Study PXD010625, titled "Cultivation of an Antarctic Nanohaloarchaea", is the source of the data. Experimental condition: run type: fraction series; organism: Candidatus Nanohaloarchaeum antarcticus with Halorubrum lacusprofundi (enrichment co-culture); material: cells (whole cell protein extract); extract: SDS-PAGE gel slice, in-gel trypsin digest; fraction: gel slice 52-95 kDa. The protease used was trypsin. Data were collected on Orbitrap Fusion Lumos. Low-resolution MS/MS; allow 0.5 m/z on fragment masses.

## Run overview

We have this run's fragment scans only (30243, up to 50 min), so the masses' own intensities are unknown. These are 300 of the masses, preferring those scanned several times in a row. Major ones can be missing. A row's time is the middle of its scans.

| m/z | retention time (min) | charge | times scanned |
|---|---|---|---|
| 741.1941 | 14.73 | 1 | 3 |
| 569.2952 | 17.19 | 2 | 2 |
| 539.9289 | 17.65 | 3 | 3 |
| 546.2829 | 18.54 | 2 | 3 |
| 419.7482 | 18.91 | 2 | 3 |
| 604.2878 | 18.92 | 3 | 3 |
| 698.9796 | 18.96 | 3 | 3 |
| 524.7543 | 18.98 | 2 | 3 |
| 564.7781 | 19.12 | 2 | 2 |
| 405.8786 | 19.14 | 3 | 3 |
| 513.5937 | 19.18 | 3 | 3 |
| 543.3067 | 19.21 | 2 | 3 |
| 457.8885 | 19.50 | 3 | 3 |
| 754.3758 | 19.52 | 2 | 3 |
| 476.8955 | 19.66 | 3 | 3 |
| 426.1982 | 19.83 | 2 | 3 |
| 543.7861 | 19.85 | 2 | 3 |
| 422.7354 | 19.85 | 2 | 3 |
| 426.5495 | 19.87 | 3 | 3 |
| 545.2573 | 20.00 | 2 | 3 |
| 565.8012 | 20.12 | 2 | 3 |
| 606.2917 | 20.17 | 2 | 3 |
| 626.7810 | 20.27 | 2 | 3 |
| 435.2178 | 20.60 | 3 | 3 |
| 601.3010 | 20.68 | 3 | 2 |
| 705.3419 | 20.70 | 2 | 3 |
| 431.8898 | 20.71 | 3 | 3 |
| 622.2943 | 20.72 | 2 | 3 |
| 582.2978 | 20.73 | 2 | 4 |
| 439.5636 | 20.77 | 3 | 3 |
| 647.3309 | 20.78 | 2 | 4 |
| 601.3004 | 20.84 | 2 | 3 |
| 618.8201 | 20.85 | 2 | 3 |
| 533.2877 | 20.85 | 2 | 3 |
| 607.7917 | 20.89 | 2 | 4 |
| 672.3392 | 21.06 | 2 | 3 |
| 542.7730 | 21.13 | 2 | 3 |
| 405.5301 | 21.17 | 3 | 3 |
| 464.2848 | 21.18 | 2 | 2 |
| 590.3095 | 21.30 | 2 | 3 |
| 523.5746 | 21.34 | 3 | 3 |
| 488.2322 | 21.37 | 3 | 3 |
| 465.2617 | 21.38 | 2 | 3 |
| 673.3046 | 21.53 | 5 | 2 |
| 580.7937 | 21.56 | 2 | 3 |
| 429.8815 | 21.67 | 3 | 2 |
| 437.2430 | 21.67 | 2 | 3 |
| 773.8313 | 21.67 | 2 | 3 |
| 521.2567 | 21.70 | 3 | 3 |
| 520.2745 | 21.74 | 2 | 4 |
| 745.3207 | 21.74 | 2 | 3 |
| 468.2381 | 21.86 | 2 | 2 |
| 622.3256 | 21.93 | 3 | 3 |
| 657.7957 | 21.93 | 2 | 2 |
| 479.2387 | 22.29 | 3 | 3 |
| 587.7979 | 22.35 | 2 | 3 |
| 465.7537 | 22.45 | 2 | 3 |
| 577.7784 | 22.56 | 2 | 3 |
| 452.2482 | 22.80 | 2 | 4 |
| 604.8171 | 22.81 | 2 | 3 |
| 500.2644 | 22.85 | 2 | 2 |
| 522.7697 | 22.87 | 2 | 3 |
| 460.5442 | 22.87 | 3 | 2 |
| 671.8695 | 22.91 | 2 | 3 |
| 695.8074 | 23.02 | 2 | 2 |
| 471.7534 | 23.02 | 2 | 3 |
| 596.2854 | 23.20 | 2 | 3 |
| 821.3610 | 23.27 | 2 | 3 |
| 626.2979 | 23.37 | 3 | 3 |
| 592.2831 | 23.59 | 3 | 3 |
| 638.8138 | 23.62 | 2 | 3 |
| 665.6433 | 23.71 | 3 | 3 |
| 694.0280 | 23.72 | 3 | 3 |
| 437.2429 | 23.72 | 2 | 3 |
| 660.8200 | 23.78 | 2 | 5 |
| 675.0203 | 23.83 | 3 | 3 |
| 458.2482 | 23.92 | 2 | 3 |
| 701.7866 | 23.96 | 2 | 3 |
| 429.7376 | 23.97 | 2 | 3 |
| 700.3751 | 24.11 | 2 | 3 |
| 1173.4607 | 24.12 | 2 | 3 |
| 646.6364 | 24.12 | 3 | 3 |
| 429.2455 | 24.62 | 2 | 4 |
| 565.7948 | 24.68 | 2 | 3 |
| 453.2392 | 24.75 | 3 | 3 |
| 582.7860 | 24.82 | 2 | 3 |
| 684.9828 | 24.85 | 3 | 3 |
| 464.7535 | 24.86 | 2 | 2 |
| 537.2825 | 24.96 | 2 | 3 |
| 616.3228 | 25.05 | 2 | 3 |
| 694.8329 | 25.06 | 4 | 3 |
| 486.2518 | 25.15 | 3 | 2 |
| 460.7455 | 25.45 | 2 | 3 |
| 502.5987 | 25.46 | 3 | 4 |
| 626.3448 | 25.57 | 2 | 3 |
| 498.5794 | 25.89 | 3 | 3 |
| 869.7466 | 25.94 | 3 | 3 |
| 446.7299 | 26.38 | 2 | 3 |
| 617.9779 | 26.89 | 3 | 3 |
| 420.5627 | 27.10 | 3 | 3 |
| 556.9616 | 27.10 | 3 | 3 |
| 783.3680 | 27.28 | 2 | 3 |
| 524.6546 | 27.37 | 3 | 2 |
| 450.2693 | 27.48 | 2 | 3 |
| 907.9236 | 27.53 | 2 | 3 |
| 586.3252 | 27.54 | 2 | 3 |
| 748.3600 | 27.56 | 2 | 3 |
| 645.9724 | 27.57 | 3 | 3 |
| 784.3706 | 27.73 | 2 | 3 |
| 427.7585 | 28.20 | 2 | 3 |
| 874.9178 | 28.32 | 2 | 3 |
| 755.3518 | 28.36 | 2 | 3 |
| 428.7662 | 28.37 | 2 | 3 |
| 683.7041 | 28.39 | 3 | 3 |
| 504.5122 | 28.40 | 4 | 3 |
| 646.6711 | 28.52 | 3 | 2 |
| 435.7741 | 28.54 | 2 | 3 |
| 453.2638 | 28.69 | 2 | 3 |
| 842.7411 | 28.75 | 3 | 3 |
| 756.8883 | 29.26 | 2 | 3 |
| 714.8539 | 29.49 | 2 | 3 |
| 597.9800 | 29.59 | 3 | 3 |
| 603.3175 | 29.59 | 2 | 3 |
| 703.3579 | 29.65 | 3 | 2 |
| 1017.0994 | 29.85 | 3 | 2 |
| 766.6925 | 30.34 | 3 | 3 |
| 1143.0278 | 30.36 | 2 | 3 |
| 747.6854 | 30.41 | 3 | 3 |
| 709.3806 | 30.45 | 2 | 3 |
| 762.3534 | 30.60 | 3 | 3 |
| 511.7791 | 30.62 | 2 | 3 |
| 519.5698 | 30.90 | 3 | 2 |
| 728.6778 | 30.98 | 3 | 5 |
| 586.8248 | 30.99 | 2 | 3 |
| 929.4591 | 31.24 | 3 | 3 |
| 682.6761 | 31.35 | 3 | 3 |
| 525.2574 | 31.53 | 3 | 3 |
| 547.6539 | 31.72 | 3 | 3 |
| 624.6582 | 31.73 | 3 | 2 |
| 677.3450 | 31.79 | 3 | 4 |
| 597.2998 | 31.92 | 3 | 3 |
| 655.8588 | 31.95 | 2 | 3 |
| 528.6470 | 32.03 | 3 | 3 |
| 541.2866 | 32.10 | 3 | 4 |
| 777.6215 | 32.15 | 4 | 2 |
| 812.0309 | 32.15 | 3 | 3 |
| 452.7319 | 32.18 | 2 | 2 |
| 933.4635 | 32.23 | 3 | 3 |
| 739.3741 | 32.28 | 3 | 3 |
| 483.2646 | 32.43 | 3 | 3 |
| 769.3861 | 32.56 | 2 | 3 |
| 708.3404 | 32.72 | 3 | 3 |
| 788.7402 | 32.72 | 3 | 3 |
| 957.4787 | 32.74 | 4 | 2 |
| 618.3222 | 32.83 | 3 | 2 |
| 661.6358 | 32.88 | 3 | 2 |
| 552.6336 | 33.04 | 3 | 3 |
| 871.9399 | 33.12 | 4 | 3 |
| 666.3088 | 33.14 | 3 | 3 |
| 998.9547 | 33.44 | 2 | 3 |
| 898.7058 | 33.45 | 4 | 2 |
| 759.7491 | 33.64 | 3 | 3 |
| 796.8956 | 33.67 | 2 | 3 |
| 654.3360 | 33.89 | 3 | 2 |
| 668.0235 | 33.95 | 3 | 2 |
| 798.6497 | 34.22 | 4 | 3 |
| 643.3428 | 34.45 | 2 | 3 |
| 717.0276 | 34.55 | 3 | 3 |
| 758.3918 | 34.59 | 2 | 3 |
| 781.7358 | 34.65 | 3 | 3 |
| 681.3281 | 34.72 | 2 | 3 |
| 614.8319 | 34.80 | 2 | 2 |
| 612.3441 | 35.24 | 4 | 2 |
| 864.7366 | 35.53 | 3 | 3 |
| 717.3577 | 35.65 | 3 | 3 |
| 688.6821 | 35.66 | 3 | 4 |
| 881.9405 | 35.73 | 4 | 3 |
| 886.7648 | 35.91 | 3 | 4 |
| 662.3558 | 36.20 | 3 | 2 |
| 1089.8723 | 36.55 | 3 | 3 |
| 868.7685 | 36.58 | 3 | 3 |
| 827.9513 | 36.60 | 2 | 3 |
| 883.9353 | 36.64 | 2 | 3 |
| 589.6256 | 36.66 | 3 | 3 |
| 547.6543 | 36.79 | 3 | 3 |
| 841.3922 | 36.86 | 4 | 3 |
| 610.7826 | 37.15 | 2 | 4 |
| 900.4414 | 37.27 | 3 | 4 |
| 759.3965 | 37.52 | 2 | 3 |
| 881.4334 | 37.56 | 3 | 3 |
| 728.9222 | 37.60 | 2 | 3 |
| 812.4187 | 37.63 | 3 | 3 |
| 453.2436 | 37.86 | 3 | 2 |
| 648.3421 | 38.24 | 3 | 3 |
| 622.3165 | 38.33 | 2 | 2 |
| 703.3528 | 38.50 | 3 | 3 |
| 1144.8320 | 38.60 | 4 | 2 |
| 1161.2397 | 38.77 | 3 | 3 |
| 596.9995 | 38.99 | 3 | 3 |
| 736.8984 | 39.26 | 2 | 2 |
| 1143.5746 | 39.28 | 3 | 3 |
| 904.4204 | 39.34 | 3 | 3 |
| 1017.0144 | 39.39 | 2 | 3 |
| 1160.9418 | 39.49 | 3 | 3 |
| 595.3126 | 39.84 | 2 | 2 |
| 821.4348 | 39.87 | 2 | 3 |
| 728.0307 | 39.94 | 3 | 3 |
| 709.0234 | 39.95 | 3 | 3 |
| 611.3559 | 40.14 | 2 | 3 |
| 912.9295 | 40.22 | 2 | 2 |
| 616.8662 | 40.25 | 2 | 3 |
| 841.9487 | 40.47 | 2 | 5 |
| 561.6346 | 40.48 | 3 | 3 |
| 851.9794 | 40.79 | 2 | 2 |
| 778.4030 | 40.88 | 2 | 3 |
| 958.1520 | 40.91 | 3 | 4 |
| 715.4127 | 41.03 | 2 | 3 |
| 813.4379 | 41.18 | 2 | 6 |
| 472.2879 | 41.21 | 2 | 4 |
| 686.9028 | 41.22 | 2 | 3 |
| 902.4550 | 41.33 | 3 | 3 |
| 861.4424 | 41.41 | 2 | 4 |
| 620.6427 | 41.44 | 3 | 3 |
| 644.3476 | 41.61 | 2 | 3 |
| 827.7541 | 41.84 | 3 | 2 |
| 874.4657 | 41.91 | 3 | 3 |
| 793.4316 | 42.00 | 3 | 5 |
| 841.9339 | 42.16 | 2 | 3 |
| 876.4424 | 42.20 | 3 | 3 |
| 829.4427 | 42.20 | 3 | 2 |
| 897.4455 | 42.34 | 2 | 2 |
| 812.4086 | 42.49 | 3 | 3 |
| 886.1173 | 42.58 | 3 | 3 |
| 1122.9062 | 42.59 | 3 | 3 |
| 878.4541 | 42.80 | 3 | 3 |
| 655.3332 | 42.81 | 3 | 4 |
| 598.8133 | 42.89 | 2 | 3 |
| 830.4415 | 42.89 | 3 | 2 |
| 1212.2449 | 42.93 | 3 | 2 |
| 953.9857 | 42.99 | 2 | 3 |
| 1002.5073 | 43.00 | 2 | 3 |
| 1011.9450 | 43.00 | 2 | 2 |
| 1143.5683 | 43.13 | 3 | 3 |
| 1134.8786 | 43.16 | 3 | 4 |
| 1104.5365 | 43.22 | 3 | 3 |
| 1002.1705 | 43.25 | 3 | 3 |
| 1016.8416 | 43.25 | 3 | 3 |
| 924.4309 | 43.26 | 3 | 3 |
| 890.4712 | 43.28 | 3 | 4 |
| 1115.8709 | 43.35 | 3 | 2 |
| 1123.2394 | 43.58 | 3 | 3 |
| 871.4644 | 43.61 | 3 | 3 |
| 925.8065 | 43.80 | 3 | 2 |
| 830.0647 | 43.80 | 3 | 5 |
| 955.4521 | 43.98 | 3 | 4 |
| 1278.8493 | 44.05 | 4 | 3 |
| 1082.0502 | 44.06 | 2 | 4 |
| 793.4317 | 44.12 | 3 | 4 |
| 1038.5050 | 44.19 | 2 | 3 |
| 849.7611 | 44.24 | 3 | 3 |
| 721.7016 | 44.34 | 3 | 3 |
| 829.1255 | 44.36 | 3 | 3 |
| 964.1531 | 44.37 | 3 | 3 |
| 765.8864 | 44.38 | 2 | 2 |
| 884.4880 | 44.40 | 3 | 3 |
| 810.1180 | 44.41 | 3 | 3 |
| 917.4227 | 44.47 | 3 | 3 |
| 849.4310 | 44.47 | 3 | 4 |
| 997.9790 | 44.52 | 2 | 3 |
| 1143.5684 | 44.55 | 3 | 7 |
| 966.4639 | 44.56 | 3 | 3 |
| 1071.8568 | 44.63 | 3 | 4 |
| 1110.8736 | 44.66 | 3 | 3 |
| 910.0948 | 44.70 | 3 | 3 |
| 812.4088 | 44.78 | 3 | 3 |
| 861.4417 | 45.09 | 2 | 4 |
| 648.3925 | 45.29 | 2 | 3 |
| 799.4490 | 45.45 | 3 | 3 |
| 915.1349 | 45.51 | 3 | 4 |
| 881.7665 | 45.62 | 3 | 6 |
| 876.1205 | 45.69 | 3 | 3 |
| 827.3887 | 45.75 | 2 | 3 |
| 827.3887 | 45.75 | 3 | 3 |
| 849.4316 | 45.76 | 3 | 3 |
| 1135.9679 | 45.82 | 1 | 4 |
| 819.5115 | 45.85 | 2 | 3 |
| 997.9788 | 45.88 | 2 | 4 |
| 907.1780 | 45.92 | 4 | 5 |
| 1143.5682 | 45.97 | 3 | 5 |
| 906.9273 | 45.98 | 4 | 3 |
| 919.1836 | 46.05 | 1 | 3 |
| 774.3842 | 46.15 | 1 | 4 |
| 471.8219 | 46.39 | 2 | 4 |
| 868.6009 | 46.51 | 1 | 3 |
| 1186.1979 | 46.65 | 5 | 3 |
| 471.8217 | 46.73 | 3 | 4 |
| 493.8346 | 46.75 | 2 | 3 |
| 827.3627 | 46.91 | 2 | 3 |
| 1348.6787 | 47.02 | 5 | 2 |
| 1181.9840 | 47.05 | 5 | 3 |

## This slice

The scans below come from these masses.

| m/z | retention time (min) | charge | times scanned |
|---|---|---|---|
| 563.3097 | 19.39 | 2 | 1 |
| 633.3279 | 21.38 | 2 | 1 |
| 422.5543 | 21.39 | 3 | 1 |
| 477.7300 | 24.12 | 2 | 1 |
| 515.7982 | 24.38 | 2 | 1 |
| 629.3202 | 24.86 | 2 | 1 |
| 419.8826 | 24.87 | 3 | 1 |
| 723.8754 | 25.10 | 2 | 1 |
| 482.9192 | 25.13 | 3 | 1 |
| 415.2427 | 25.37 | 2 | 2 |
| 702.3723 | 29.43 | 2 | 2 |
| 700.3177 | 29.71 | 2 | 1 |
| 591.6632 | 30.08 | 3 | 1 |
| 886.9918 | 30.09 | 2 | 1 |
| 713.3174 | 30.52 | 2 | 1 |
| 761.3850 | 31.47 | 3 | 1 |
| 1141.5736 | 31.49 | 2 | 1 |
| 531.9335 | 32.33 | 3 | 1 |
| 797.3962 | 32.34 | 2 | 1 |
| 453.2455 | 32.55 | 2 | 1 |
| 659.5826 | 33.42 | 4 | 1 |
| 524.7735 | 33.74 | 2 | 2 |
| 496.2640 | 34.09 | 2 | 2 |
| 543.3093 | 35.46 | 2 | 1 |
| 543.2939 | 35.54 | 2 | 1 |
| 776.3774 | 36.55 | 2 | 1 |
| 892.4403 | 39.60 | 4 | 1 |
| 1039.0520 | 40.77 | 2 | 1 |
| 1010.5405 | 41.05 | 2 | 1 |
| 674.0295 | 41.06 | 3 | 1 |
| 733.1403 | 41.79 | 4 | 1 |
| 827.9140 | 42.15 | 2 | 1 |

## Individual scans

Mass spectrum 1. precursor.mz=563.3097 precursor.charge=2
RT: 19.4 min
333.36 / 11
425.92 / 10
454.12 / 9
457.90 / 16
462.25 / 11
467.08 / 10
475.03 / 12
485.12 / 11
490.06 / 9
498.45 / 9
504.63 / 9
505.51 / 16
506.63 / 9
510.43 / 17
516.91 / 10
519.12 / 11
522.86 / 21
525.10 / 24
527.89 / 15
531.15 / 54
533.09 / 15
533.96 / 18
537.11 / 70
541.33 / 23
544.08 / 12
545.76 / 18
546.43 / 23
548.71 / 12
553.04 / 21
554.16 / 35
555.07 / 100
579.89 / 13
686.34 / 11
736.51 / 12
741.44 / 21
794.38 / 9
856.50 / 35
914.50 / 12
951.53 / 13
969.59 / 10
Best match: LRDSGHIATR (0.75); another sequence or form (0.25)
Explained peaks:
856.50 → y8
554.16 → parent-H2O²⁺
741.44 → y7
951.53 → b9
454.12 → b4-H2O

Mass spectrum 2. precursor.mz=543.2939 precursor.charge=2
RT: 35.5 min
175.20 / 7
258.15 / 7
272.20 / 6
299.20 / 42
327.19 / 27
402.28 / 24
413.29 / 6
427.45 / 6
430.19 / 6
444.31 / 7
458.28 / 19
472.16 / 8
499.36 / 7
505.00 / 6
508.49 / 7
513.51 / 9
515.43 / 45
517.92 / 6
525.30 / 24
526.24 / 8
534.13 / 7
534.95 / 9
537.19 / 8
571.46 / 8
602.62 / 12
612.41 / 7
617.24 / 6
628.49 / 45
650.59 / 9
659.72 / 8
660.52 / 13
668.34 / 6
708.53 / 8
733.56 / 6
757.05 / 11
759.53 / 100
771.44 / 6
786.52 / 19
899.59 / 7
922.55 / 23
Best match: YYMLIGGIR (0.95)
Explained peaks:
759.53 → y7
628.49 → y6
515.43 → y5
299.20 → a2
327.19 → b2
402.28 → y4
922.55 → y8
458.28 → b3
571.46 → b4
175.20 → y1
258.15 → y5²⁺
430.19 → a3

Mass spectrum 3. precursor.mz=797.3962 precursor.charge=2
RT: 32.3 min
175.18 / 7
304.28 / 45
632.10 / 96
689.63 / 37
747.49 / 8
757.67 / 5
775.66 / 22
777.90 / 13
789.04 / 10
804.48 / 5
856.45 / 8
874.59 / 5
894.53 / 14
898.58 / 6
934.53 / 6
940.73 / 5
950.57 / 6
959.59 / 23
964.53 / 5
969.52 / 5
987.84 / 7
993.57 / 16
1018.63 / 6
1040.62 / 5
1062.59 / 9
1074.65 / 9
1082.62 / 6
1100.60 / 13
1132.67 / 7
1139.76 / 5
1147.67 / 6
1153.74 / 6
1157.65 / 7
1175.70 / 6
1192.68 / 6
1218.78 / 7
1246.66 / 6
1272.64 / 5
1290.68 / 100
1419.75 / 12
Best match: TDDLRVFSQLDER (0.99)
Explained peaks:
1290.68 → b11
632.10 → y10²⁺
304.28 → y2
689.63 → y11²⁺
993.57 → y8
894.53 → y7
1419.75 → b12
1062.59 → b9
747.49 → y6
1132.67 → y9-NH3
175.18 → y1
1157.65 → b10-H2O
1147.67 → a10
1175.70 → b10
934.53 → b8
1272.64 → b11-H2O

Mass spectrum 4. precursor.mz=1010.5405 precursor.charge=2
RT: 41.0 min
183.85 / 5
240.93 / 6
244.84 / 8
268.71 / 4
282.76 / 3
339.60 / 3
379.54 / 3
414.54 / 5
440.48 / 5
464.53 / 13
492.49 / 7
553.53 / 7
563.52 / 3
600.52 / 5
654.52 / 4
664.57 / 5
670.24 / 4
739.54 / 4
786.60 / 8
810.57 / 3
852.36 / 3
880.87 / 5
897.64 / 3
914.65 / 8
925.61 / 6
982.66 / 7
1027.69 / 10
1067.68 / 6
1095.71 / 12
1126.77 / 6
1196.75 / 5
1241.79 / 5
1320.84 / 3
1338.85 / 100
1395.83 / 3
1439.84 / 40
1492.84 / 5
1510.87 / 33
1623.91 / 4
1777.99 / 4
Best match: EIGPIATPDVIQWADGLPK (0.99)
Explained peaks:
1338.85 → y12
1439.84 → y13
1510.87 → y14
1027.69 → y9
786.60 → y7
914.65 → y8
553.53 → a6
492.49 → b5-H2O
1126.77 → y10
600.52 → y6
414.54 → y4
664.57 → b7-H2O
1492.84 → y14-H2O
1241.79 → y11
670.24 → y12²⁺
654.52 → a7
1623.91 → y15
1777.99 → y17
563.52 → b6-H2O
1320.84 → y12-H2O
897.64 → y8-NH3

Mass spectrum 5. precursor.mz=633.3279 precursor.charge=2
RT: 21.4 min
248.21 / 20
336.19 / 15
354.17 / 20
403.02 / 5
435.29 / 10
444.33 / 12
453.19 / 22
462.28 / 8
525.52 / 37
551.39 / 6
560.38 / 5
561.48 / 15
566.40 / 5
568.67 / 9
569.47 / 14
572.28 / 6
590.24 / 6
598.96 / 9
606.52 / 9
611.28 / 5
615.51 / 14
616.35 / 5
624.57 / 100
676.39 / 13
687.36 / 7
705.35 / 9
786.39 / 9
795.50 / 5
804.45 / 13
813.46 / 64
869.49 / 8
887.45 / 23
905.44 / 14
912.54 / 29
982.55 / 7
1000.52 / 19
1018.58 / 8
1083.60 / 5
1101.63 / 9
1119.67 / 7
Best match: ESHVHDVTITK (0.99)
Explained peaks:
624.57 → parent-H2O²⁺
813.46 → y7
525.52 → y9²⁺
912.54 → y8
887.45 → b8-H2O
453.19 → b4
248.21 → y2
354.17 → b3
1000.52 → b9-H2O
561.48 → y5
336.19 → b3-H2O
905.44 → b8
676.39 → y6
804.45 → b7
444.33 → y4-H2O
435.29 → b4-H2O
705.35 → b6
786.39 → b7-H2O
1101.63 → b10-H2O
462.28 → y4
1018.58 → b9
687.36 → b6-H2O
590.24 → b5
572.28 → b5-H2O
795.50 → y7-H2O

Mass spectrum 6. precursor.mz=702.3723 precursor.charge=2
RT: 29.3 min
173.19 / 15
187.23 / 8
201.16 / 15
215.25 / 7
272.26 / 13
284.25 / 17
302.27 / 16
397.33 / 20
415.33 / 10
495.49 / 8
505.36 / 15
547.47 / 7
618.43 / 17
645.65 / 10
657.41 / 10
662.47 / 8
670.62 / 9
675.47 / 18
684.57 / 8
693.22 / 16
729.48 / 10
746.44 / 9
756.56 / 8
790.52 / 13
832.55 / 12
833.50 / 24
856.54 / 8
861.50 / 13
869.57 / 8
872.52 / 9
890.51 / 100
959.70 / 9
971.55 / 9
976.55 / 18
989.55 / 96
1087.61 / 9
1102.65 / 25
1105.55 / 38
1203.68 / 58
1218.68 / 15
Best match: TVTIVGSQLGDEGK (0.99)
Explained peaks:
890.51 → y9
989.55 → y10
1203.68 → y12
1102.65 → y11
833.50 → y8
397.33 → b4-H2O
618.43 → y6
284.25 → b3-H2O
302.27 → b3
173.19 → a2
505.36 → y5
201.16 → b2
729.48 → y7-NH3
415.33 → b4
872.52 → y9-H2O
971.55 → y10-H2O
746.44 → y7
187.23 → y2-NH3
495.49 → y10²⁺

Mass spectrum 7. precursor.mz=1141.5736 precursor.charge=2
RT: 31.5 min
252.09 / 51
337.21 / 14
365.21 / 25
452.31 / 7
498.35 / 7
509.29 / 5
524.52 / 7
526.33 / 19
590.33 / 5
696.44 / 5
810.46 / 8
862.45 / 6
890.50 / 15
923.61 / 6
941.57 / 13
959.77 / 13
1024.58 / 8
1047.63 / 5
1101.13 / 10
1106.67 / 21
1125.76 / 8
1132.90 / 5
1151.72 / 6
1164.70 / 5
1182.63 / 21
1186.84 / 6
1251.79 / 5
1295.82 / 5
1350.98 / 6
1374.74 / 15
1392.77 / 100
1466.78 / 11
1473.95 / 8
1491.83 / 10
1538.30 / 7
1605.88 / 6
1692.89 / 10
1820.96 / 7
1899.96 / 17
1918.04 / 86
Best match: GGHIPGASNVPIGTTLNEDGTFK (0.99)
Explained peaks:
1392.77 → y13
1918.04 → y19
252.09 → b3
365.21 → b4
1182.63 → y11
1899.96 → y19-H2O
890.50 → b10
1374.74 → y13-H2O
337.21 → a4
959.77 → y19²⁺
1692.89 → y16
1491.83 → y14
1473.95 → y14-H2O
1024.58 → y9
1125.76 → y10
810.46 → y7
452.31 → y4
1820.96 → y18
923.61 → y8
1605.88 → y15
862.45 → a10
1295.82 → y12
696.44 → y6
1164.70 → y11-H2O
590.33 → b7

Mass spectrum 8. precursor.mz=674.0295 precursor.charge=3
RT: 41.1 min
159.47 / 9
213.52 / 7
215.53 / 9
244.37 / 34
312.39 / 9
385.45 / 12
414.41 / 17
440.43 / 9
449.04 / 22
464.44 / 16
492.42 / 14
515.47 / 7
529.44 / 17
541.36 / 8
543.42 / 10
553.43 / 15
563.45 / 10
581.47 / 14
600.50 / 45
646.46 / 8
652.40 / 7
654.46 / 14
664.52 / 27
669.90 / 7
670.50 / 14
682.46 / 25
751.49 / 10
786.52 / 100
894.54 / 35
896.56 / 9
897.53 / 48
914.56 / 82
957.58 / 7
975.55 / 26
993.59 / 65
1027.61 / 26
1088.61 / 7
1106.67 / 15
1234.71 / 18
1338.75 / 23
Same neutral mass as scan 4, in a different charge state and at about the same time. The peaks in common include scan 4's y4, y6, y7, y8, y9, y12 and y12²⁺.
Best match: EIGPIATPDVIQWADGLPK (0.99)
Explained peaks:
786.52 → y7
914.56 → y8
993.59 → b10
897.53 → y8-NH3
600.50 → y6
894.54 → b9
244.37 → y2
664.52 → b7-H2O
1027.61 → y9
975.55 → b10-H2O
682.46 → b7
1338.75 → y12
1234.71 → b12
529.44 → y5
414.41 → y4
1106.67 → b11
553.43 → a6
654.46 → a7
492.42 → b5-H2O
581.47 → b6
563.45 → b6-H2O
751.49 → a8
896.56 → y8-H2O
669.90 → y12²⁺
1088.61 → b11-H2O

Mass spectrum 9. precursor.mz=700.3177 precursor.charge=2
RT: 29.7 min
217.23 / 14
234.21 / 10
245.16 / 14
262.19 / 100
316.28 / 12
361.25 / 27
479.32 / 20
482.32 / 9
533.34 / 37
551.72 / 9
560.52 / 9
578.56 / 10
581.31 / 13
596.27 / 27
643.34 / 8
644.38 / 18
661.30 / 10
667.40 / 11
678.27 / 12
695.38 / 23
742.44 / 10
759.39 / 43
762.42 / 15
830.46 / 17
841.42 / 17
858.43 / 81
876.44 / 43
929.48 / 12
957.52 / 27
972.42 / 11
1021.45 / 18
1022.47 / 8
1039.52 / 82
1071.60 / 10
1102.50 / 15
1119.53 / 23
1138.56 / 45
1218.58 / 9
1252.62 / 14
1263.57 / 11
Best match: FNVYNTQHDVY (0.99)
Explained peaks:
262.19 → b2
1039.52 → y8
858.43 → y7-H2O
1138.56 → y9
876.44 → y7
533.34 → y4
361.25 → b3
1119.53 → b9
644.38 → y5-NH3
1021.45 → y8-H2O
1102.50 → b9-NH3
762.42 → y6
1252.62 → y10
245.16 → b2-NH3
661.30 → y5
234.21 → a2
1218.58 → b10
643.34 → y5-H2O

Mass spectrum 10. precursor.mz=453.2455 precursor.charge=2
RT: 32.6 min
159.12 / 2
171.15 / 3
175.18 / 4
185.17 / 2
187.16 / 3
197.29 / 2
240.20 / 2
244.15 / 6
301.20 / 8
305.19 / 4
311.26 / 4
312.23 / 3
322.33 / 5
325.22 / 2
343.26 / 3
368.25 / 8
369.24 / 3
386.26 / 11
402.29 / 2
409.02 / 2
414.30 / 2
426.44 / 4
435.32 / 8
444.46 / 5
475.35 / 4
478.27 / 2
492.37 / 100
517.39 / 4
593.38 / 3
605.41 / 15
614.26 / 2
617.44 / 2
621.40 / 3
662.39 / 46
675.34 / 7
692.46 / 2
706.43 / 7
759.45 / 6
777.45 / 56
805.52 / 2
Best match: GADGIGLFR (0.99)
Explained peaks:
492.37 → y4
777.45 → y7
662.39 → y6
605.41 → y5
386.26 → a5
435.32 → y3
301.20 → b4
244.15 → b3
759.45 → y7-H2O
322.33 → y2
305.19 → y2-NH3
175.18 → y1
475.35 → y4-NH3
414.30 → b5

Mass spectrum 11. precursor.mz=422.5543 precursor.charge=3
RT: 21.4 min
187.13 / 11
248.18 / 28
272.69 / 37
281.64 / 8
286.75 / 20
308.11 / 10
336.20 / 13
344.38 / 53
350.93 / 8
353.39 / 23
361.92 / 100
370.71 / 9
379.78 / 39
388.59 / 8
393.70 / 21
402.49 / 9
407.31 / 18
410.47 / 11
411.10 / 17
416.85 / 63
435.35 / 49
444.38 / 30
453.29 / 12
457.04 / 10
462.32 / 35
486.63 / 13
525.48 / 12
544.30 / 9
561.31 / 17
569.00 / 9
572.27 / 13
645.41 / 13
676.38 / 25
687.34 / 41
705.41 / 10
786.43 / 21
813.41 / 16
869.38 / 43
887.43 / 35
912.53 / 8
Same neutral mass as scan 5, in a different charge state and at about the same time. Recurring here: that scan's b6, y2, y4, y5, y6, y7, y8 and y9²⁺.
Best match: ESHVHDVTITK (0.99)
Explained peaks:
416.85 → parent-H2O³⁺
344.38 → b6-H2O²⁺
379.78 → y10³⁺
462.32 → y4
887.43 → b8-H2O
248.18 → y2
676.38 → y6
353.39 → b6²⁺
393.70 → b7-H2O²⁺
286.75 → b5-H2O²⁺
407.31 → y7²⁺
561.31 → y5
813.41 → y7
336.20 → b3-H2O
572.27 → b5-H2O
453.29 → b4 or b8²⁺
525.48 → y9²⁺
457.04 → y8²⁺
705.41 → b6
569.00 → y10²⁺
544.30 → y5-NH3
912.53 → y8
281.64 → y5²⁺
350.93 → y9³⁺

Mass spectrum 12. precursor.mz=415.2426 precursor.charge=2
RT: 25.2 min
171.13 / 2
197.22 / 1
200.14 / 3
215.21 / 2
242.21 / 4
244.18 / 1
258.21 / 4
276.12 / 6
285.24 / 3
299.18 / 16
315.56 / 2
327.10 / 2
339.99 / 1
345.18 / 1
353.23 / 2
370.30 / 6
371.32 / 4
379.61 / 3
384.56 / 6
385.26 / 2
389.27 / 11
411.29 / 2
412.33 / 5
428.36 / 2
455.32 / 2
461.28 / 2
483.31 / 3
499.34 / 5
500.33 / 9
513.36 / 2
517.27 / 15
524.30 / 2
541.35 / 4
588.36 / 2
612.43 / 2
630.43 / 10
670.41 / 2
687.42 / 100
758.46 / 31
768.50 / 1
Best match: AAGLQIEK (0.98)
Explained peaks:
687.42 → y6
758.46 → y7
517.27 → y4
389.27 → y3
630.43 → y5
500.33 → y4-NH3
276.12 → y2
499.34 → y4-H2O
258.21 → y2-H2O
200.14 → b3
285.24 → a4
670.41 → y6-NH3

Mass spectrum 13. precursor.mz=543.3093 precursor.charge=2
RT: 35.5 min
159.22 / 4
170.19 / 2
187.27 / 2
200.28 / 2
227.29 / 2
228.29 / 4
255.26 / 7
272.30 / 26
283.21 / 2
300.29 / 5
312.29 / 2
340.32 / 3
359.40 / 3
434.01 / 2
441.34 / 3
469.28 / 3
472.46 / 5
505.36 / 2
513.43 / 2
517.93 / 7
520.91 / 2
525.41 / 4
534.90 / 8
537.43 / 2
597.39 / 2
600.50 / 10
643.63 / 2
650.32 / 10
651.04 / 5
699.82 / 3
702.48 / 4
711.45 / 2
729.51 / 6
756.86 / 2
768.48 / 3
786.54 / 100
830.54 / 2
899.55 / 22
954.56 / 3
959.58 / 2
Best match: WIGEQLLAR (0.99)
Explained peaks:
786.54 → y7
272.30 → a2
899.55 → y8
600.50 → y5
729.51 → y6
472.46 → y4
300.29 → b2
228.29 → y2-H2O
359.40 → y3
768.48 → y7-H2O
469.28 → b4-NH3
711.45 → y6-H2O
597.39 → b5-NH3

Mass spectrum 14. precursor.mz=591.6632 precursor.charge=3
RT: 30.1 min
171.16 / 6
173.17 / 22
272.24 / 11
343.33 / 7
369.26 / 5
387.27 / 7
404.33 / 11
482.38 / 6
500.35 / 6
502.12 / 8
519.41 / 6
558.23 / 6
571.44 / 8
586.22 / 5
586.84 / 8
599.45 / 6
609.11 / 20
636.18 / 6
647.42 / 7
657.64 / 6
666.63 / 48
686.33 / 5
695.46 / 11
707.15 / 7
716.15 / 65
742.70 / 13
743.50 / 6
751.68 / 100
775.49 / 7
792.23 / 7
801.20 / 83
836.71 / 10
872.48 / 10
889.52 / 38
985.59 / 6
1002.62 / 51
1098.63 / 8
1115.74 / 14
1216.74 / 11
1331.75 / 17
Best match: TAVAVDTIINQKN[Deamidated]SGIK (0.90)
Explained peaks:
751.68 → y14²⁺
801.20 → y15²⁺
716.15 → y13²⁺
1002.62 → y9
666.63 → y12²⁺
889.52 → y8
173.17 → b2
609.11 → y11²⁺
1331.75 → y12
1115.74 → y10
742.70 → y14-H2O²⁺
272.24 → b3
1216.74 → y11
404.33 → y4
872.48 → y8-NH3
836.71 → y16²⁺
502.12 → y9²⁺
647.42 → y6
792.23 → y15-H2O²⁺
387.27 → y4-NH3
707.15 → y13-H2O²⁺
775.49 → y7
343.33 → b4
657.64 → y12-H2O²⁺
985.59 → y9-NH3
519.41 → y5

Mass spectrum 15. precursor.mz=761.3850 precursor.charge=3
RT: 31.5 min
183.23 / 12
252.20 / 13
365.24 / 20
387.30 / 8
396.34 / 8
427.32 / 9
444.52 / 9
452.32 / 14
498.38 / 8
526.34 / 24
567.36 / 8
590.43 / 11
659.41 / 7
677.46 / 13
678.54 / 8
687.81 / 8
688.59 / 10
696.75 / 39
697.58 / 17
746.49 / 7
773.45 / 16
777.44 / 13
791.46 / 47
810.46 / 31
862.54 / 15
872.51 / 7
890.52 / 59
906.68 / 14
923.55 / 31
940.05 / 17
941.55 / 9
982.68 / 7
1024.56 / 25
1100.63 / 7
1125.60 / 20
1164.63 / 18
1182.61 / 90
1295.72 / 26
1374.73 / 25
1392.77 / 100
The same neutral mass as scan 7, at another charge and at about the same time. Recurring here: scan 7's y4, y7, y8, y9, y10, y11, y12 and y13.
Best match: GGHIPGASNVPIGTTLNEDGTFK (0.99)
Explained peaks:
1392.77 → y13
1182.61 → y11
890.52 → b10
791.46 → b9
696.75 → y13²⁺
810.46 → y7
923.55 → y8
1295.72 → y12
1374.73 → y13-H2O
1024.56 → y9
365.24 → b4
1125.60 → y10
1164.63 → y11-H2O
773.45 → b9-H2O
862.54 → a10
452.32 → y4
677.46 → b8
252.20 → b3
183.23 → b4²⁺
590.43 → b7
567.36 → y5
396.34 → b9²⁺
678.54 → b8+i
1100.63 → b12
659.41 → b8-H2O
746.49 → y14²⁺
872.51 → b10-H2O

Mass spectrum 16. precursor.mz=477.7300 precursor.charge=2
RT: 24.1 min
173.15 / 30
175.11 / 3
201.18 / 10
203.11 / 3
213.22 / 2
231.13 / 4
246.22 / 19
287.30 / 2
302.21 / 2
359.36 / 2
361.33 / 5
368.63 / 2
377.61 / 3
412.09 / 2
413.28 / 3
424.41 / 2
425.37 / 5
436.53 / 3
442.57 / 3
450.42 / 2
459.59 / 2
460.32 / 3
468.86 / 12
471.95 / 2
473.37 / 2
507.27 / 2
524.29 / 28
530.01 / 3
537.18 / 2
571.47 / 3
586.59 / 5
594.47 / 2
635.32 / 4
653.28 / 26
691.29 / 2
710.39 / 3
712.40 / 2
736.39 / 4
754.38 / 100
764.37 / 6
Best match: SLTEYDAR (0.99)
Explained peaks:
754.38 → y6
173.15 → a2
524.29 → y4
653.28 → y5
246.22 → y2
468.86 → parent-H2O²⁺
201.18 → b2
361.33 → y3
635.32 → y5-H2O
736.39 → y6-H2O
413.28 → b4-H2O
175.11 → y1
691.29 → b6-H2O
302.21 → b3
507.27 → y4-NH3

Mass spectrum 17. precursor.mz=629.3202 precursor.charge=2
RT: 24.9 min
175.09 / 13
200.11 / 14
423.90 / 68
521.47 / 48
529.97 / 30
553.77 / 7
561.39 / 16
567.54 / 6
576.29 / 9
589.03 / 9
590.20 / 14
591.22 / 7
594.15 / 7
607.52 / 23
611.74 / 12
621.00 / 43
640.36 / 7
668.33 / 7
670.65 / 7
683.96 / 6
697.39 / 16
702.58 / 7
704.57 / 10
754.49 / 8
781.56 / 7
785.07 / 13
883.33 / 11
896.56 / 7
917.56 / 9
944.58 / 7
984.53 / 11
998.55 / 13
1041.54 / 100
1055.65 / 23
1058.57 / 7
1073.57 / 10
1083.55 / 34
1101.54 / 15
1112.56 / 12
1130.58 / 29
Best match: AQPDREWTVR (0.99)
Explained peaks:
1041.54 → y8-NH3
423.90 → y6²⁺
1083.55 → b9
529.97 → y8²⁺
697.39 → b6
561.39 → y4
200.11 → b2
175.09 → y1
984.53 → b8
883.33 → b7
1058.57 → y8
944.58 → y7-NH3

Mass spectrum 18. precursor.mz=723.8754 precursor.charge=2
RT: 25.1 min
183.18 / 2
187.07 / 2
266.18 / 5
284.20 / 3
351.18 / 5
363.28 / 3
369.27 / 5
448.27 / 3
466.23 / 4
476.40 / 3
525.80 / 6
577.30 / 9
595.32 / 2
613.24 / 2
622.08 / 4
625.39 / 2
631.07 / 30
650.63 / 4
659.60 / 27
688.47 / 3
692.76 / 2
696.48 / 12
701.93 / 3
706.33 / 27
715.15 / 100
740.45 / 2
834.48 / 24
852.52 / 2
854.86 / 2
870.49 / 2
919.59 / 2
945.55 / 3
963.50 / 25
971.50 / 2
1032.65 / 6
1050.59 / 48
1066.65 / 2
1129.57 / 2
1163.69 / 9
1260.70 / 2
Best match: EGPLSEKETLTSR (0.99)
Explained peaks:
715.15 → parent-H2O²⁺
1050.59 → y9
631.07 → y11²⁺
659.60 → y12²⁺
706.33 → y6
963.50 → y8
834.48 → y7
1163.69 → y10
577.30 → y5
525.80 → y9²⁺
1032.65 → y9-H2O
266.18 → b3-H2O
369.27 → a4
466.23 → b5-H2O
284.20 → b3
688.47 → y6-H2O
476.40 → y4
363.28 → y3
945.55 → y8-H2O
852.52 → b8-H2O
613.24 → b6
870.49 → b8
1260.70 → y11
971.50 → b9
595.32 → b6-H2O
187.07 → b2
1066.65 → b10-H2O

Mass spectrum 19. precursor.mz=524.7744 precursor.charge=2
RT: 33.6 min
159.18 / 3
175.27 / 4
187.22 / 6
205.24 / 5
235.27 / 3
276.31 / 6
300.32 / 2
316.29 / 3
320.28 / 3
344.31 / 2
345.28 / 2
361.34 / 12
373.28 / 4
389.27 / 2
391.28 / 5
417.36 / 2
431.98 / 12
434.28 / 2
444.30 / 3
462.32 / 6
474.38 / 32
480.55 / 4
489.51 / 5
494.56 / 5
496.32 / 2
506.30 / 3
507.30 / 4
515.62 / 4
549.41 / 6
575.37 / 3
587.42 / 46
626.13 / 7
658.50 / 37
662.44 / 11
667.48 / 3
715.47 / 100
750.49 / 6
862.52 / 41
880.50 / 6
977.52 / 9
Best match: ADFGALLE[Carbamidomethyl]R (0.90)
Explained peaks:
715.47 → y6
587.42 → y4
862.52 → y7
658.50 → y5
474.38 → y3
361.34 → y2
431.98 → y7²⁺
977.52 → y8
462.32 → b5
187.22 → b2
391.28 → b4
489.51 → y8²⁺
373.28 → b4-H2O
175.27 → y1
575.37 → b6
159.18 → a2
444.30 → b5-H2O
316.29 → b3-H2O
344.31 → y2-NH3
434.28 → a5

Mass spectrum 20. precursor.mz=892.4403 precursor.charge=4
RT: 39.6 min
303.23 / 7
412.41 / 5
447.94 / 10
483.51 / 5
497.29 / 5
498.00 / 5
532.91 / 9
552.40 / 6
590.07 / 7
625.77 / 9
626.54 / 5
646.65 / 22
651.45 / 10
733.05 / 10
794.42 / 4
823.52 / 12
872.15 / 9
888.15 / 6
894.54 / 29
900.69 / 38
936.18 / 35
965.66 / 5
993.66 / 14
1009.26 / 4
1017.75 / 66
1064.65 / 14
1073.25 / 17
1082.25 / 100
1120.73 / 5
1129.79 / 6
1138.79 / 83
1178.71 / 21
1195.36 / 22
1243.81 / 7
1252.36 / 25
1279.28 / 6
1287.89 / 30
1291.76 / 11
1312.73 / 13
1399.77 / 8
Best match: ARNPIVGDAVANLLEYAGYDVDRHYYVNDAGR (0.99)
Explained peaks:
1082.25 → y18²⁺
1138.79 → y19²⁺
1017.75 → y17²⁺
900.69 → y15²⁺
936.18 → y16²⁺
1287.89 → y22²⁺
894.54 → b9
1252.36 → y21²⁺
646.65 → b13²⁺
1195.36 → y20²⁺
1178.71 → b12
1073.25 → y18-H2O²⁺
993.66 → b10
1064.65 → b11
823.52 → b8
1291.76 → b13
447.94 → b9²⁺
733.05 → y12²⁺
651.45 → b6
625.77 → y10²⁺
532.91 → b11²⁺
872.15 → y14²⁺
590.07 → b12²⁺
303.23 → y3
552.40 → b5
888.15 → parent-H2O⁴⁺
1129.79 → y19-H2O²⁺
965.66 → a10
412.41 → b8²⁺
497.29 → b10²⁺
794.42 → y7

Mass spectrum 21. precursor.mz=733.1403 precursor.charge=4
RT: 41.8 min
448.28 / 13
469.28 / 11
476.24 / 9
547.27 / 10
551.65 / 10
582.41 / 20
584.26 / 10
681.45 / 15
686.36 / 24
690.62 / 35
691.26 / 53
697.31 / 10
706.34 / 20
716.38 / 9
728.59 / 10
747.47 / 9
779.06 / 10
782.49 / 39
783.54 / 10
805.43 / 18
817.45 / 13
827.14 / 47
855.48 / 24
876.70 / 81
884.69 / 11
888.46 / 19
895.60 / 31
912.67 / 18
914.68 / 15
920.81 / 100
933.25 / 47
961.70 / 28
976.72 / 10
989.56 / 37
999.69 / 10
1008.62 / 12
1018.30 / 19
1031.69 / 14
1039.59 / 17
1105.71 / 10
Best match: GIPVDTHEEYDRPALEVILTVLHAGGK (0.90)
Explained peaks:
920.81 → y25³⁺
782.49 → y8
895.60 → y9
961.70 → b17²⁺
855.48 → y23³⁺
582.41 → y6
1018.30 → b18²⁺
888.46 → y24³⁺
681.45 → y7
448.28 → y9²⁺
1008.62 → y10
469.28 → y5
783.54 → y8+i
976.72 → y18²⁺
1105.71 → y20²⁺

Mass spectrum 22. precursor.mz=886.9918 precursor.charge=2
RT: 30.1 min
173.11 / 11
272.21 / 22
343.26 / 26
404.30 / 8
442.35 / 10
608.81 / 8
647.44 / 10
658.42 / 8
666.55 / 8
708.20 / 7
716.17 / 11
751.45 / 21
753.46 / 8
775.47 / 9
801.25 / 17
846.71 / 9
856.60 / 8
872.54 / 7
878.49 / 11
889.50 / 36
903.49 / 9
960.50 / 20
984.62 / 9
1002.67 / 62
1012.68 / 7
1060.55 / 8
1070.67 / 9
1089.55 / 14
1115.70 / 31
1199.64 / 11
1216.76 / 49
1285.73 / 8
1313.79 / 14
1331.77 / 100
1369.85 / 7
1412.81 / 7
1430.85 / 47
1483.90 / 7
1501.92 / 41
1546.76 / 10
The same neutral mass as scan 14, in a different charge state and at about the same time. Shared peaks include that scan's y10, y11, y11²⁺, y12, y12²⁺, y13²⁺, y14²⁺ and y15²⁺.
Best match: TAVAVDTIINQKN[Deamidated]SGIK (0.90)
Explained peaks:
1331.77 → y12
1002.67 → y9
1216.76 → y11
1430.85 → y13
1501.92 → y14
889.50 → y8
1115.70 → y10
343.26 → b4
272.21 → b3
751.45 → y14²⁺
801.25 → y15²⁺
1313.79 → y12-H2O
716.17 → y13²⁺
173.11 → b2
1199.64 → y11-NH3
442.35 → b5
647.44 → y6
984.62 → y9-H2O
775.47 → y7
404.30 → y4
666.55 → y12²⁺
856.60 → a9
753.46 → b8-H2O
658.42 → b7
608.81 → y11²⁺
1369.85 → b13
872.54 → y8-NH3
1412.81 → y13-H2O
1483.90 → y14-H2O

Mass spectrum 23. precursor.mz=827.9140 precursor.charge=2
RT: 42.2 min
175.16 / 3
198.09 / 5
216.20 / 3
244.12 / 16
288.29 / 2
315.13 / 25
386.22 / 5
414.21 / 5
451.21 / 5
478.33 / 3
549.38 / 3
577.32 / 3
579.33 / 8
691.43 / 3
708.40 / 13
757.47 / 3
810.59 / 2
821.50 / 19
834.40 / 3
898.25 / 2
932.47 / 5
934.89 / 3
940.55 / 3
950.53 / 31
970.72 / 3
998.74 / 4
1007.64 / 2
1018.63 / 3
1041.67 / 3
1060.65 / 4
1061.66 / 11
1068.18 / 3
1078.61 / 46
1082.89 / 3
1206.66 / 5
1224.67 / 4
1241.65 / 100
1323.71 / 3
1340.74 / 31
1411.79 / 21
Best match: GWAVYQEIEQYLR (0.99)
Explained peaks:
1241.65 → y9
1078.61 → y8
1340.74 → y10
950.53 → y7
315.13 → b3
1411.79 → y11
821.50 → y6
244.12 → b2
708.40 → y5
1061.66 → y8-NH3
579.33 → y4
451.21 → y3
386.22 → a4
414.21 → b4
932.47 → y7-H2O
1060.65 → y8-H2O
1224.67 → y9-NH3
216.20 → a2
549.38 → a5
834.40 → b7
691.43 → y5-NH3
175.16 → y1
577.32 → b5
1323.71 → y10-NH3
288.29 → y2

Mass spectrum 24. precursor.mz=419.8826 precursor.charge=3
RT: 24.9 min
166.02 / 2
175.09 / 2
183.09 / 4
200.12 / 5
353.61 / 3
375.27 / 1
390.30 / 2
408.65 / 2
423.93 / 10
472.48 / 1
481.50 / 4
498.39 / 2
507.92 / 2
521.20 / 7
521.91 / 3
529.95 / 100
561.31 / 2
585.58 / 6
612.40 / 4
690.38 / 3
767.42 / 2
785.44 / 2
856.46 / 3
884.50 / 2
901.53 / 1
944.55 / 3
Same neutral mass as scan 17, at another charge and at about the same time. Shared peaks include that scan's b2, y1, y4, y6²⁺ and y8²⁺.
Best match: AQPDREWTVR (0.99)
Explained peaks:
529.95 → y8²⁺
423.93 → y6²⁺
200.12 → b2
481.50 → y7²⁺
183.09 → b2-NH3
353.61 → y8³⁺
690.38 → y5
944.55 → y7-NH3
561.31 → y4
175.09 → y1
375.27 → y3

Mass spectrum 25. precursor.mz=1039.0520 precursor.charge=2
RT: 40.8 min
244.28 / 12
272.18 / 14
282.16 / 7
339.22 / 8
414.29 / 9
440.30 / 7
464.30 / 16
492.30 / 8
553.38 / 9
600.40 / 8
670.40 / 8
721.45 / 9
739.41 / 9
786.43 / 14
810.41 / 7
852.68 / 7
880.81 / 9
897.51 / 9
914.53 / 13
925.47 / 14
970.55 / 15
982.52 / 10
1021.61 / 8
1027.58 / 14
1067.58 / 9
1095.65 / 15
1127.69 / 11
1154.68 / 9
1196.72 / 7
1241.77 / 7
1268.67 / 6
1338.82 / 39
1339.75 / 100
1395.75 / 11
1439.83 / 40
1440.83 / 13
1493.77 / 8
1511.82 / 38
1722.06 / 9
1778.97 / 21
Best match: E[Carbamidomethyl]IGPIATPDVIQWADGLPK (0.40); [Carbamidomethyl]-EIGPIATPDVIQWADGLPK (0.15); another sequence or form (0.45)
Same sequence; the site is what is uncertain.
Explained peaks under the best match:
1439.83 → y13
1338.82 → y12
1027.58 → y9
786.43 → y7
272.18 → a2
1440.83 → y13+i
914.53 → y8
244.28 → y2
414.29 → y4
721.45 → b7-H2O
739.41 → b7
897.51 → y8-NH3
600.40 → y6
1493.77 → y14-NH3
339.22 → b3-H2O
282.16 → b2-H2O
1241.77 → y11

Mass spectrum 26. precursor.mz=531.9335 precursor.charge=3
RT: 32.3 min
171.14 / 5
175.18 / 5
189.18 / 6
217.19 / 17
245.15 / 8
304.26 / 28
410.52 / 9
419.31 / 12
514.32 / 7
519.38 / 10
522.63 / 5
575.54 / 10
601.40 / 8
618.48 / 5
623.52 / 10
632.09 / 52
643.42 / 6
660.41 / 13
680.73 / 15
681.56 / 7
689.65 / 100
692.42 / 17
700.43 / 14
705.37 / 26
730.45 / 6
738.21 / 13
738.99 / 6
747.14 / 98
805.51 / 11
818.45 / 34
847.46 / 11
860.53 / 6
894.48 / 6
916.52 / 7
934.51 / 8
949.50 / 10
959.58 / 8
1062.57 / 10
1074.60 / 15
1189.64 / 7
The same neutral mass as scan 3, in a different charge state and at about the same time. The peaks in common include that scan's b8, b9, y1, y2, y7, y10²⁺ and y11²⁺.
Best match: TDDLRVFSQLDER (0.99)
Explained peaks:
689.65 → y11²⁺
747.14 → y12²⁺
632.09 → y10²⁺
304.26 → y2
217.19 → b2
700.43 → b6
660.41 → y5
419.31 → y3
847.46 → b7
575.54 → y9²⁺
1062.57 → b9
934.51 → b8
601.40 → b5
514.32 → y4-H2O
916.52 → b8-H2O
189.18 → a2
894.48 → y7
730.45 → y6-NH3
643.42 → y5-NH3
175.18 → y1

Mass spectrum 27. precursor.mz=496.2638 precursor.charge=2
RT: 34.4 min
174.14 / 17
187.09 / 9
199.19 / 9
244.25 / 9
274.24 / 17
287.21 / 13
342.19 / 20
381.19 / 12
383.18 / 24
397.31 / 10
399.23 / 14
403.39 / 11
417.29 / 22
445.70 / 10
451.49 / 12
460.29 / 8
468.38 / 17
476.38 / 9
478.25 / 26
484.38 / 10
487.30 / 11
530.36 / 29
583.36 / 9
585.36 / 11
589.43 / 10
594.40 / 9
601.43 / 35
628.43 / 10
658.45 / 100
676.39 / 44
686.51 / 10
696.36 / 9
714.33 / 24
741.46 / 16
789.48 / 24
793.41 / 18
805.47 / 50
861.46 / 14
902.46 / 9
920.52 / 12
Compared with scan 19, the neutral mass is about 57.02 Da lighter. Recurring here: that scan's b2. Moved by the same mass: scan 19's y3 to 417.29, y4 to 530.36, y5 to 601.43, y6 to 658.45, y7 to 805.47.
Best match: ADFGALLER (0.99)
Explained peaks:
658.45 → y6
805.47 → y7
601.43 → y5
530.36 → y4
789.48 → a8
417.29 → y3
399.23 → y3-H2O
287.21 → y2-NH3
920.52 → y8
403.39 → y7²⁺
487.30 → parent-H2O²⁺
583.36 → y5-H2O
902.46 → y8-H2O
187.09 → b2

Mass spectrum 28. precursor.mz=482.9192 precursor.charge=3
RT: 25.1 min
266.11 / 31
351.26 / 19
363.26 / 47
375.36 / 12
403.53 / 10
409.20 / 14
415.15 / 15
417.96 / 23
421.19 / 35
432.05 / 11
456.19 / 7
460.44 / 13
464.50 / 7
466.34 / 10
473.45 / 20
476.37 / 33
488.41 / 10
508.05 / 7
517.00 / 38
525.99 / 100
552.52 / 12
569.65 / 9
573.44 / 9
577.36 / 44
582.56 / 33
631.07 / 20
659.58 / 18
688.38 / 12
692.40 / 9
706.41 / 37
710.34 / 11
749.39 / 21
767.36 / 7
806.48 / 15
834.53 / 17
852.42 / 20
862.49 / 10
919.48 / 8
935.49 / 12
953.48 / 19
Same neutral mass as scan 18, at another charge and at about the same time. Recurring here: that scan's y3, y4, y5, y6, y7, y9²⁺, y11²⁺ and y12²⁺.
Best match: EGPLSEKETLTSR (0.99)
Explained peaks:
525.99 → y9²⁺
363.26 → y3
577.36 → y5
517.00 → y9-H2O²⁺
706.41 → y6
421.19 → y11³⁺
476.37 → y4
582.56 → y10²⁺
266.11 → b3-H2O
417.96 → y7²⁺
473.45 → y8-H2O²⁺
852.42 → b8-H2O
631.07 → y11²⁺
953.48 → b9-H2O
659.58 → y12²⁺
834.53 → y7
688.38 → y6-H2O
466.34 → b5-H2O
573.44 → y10-H2O²⁺

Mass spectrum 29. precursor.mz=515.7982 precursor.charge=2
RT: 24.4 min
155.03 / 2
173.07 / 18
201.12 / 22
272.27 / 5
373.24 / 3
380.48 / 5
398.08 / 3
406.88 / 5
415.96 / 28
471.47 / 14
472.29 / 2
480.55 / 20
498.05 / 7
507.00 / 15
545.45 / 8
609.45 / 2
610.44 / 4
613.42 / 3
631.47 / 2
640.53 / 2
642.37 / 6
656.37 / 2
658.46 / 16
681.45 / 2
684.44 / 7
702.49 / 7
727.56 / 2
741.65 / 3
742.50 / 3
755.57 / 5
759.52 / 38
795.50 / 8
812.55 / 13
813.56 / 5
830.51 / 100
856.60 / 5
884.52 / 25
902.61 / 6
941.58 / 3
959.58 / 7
Best match: AEATLRLEK (0.99)
Explained peaks:
830.51 → y7
759.52 → y6
415.96 → y7²⁺
884.52 → b8
201.12 → b2
480.55 → y8²⁺
173.07 → a2
658.46 → y5
507.00 → parent-H2O²⁺
471.47 → y8-H2O²⁺
812.55 → y7-H2O
545.45 → y4
959.58 → y8
642.37 → b6
380.48 → y6²⁺
272.27 → b3
755.57 → b7
856.60 → a8
742.50 → y6-NH3
941.58 → y8-H2O
373.24 → b4
727.56 → a7
640.53 → y5-H2O

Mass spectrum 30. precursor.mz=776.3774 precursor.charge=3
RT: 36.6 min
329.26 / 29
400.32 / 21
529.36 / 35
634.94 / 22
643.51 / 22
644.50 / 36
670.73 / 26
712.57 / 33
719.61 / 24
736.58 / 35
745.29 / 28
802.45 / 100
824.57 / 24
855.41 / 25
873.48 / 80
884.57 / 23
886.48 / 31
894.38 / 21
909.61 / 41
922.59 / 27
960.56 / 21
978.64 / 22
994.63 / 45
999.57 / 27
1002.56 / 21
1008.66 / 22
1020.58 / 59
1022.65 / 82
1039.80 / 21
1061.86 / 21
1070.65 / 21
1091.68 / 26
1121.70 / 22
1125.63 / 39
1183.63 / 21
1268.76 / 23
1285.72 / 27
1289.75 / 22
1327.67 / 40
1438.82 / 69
Best match: not identified

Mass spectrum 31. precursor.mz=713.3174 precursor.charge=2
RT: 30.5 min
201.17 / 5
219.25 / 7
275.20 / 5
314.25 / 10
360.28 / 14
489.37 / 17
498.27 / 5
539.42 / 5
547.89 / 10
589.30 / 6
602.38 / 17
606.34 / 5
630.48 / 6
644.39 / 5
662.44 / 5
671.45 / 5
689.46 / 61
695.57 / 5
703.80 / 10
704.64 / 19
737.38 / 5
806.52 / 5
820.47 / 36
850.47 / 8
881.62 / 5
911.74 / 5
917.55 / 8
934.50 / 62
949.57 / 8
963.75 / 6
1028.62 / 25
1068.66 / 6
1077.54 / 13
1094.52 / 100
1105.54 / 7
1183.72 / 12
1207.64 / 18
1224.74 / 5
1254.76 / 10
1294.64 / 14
Best match: MSIC[Carbamidomethyl]NMSIEGGAR (0.99)
Explained peaks:
1094.52 → y10
934.50 → y9
689.46 → y7
820.47 → y8
704.64 → parent-H2O²⁺
1207.64 → y11
602.38 → y6
489.37 → y5
360.28 → y4
1294.64 → y12
1077.54 → y10-NH3
314.25 → b3-H2O
547.89 → y10²⁺
917.55 → y9-NH3
219.25 → b2
1105.54 → b10-H2O
589.30 → b5-NH3
806.52 → b7-H2O
606.34 → b5
201.17 → b2-H2O
671.45 → y7-H2O
737.38 → b6

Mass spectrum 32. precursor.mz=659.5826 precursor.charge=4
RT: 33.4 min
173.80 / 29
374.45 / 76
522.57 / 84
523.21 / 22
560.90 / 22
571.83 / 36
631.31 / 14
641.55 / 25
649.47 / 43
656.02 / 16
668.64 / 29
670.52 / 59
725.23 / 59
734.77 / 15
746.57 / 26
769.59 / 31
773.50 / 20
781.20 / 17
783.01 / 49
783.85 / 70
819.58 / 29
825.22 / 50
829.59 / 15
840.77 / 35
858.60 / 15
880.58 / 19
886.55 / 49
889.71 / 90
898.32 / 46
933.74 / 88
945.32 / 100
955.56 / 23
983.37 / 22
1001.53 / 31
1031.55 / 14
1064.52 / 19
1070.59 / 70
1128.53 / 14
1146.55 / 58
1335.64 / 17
Best match: ARLDDVVADDPWLREHPPTFER picked at isotope +1 (0.90)
Explained peaks:
945.32 → b16²⁺
933.74 → y15²⁺
522.57 → y12³⁺
1070.59 → b10
670.52 → b6
725.23 → b13-H2O²⁺
783.01 → y12²⁺
898.32 → y14²⁺
649.47 → y5
840.77 → y13²⁺
769.59 → b7
668.64 → b12-H2O²⁺
746.57 → y6
641.55 → y10²⁺
955.56 → b9
560.90 → y13³⁺
983.37 → y16²⁺
656.02 → y16³⁺
734.77 → y11²⁺

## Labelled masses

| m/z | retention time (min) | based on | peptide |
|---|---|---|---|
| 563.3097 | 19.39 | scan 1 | LRDSGHIATR (uncertain) |
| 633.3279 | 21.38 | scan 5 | ESHVHDVTITK |
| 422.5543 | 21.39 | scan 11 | ESHVHDVTITK |
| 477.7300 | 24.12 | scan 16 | SLTEYDAR |
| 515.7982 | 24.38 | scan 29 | AEATLRLEK |
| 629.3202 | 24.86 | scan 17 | AQPDREWTVR |
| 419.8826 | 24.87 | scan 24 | AQPDREWTVR |
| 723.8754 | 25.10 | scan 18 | EGPLSEKETLTSR |
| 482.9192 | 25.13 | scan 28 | EGPLSEKETLTSR |
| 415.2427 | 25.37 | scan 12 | AAGLQIEK |
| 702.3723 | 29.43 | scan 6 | TVTIVGSQLGDEGK |
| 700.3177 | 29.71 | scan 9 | FNVYNTQHDVY |
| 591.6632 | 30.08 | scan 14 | TAVAVDTIINQKN[Deamidated]SGIK |
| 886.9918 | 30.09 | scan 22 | TAVAVDTIINQKN[Deamidated]SGIK |
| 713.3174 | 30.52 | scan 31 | MSIC[Carbamidomethyl]NMSIEGGAR |
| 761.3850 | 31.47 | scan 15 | GGHIPGASNVPIGTTLNEDGTFK |
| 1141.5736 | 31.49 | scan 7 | GGHIPGASNVPIGTTLNEDGTFK |
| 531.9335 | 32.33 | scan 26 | TDDLRVFSQLDER |
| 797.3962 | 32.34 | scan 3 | TDDLRVFSQLDER |
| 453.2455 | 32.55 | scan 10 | GADGIGLFR |
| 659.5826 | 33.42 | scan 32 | ARLDDVVADDPWLREHPPTFER picked at isotope +1 |
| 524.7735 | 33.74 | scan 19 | ADFGALLE[Carbamidomethyl]R |
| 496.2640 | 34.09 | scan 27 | ADFGALLER |
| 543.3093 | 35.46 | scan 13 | WIGEQLLAR |
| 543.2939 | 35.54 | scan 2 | YYMLIGGIR |
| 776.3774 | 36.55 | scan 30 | unknown |
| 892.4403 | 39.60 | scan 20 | ARNPIVGDAVANLLEYAGYDVDRHYYVNDAGR |
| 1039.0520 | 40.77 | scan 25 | E[Carbamidomethyl]IGPIATPDVIQWADGLPK (only a guess) |
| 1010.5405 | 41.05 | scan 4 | EIGPIATPDVIQWADGLPK |
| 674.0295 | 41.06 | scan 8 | EIGPIATPDVIQWADGLPK |
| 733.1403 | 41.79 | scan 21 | GIPVDTHEEYDRPALEVILTVLHAGGK |
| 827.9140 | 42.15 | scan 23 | GWAVYQEIEQYLR |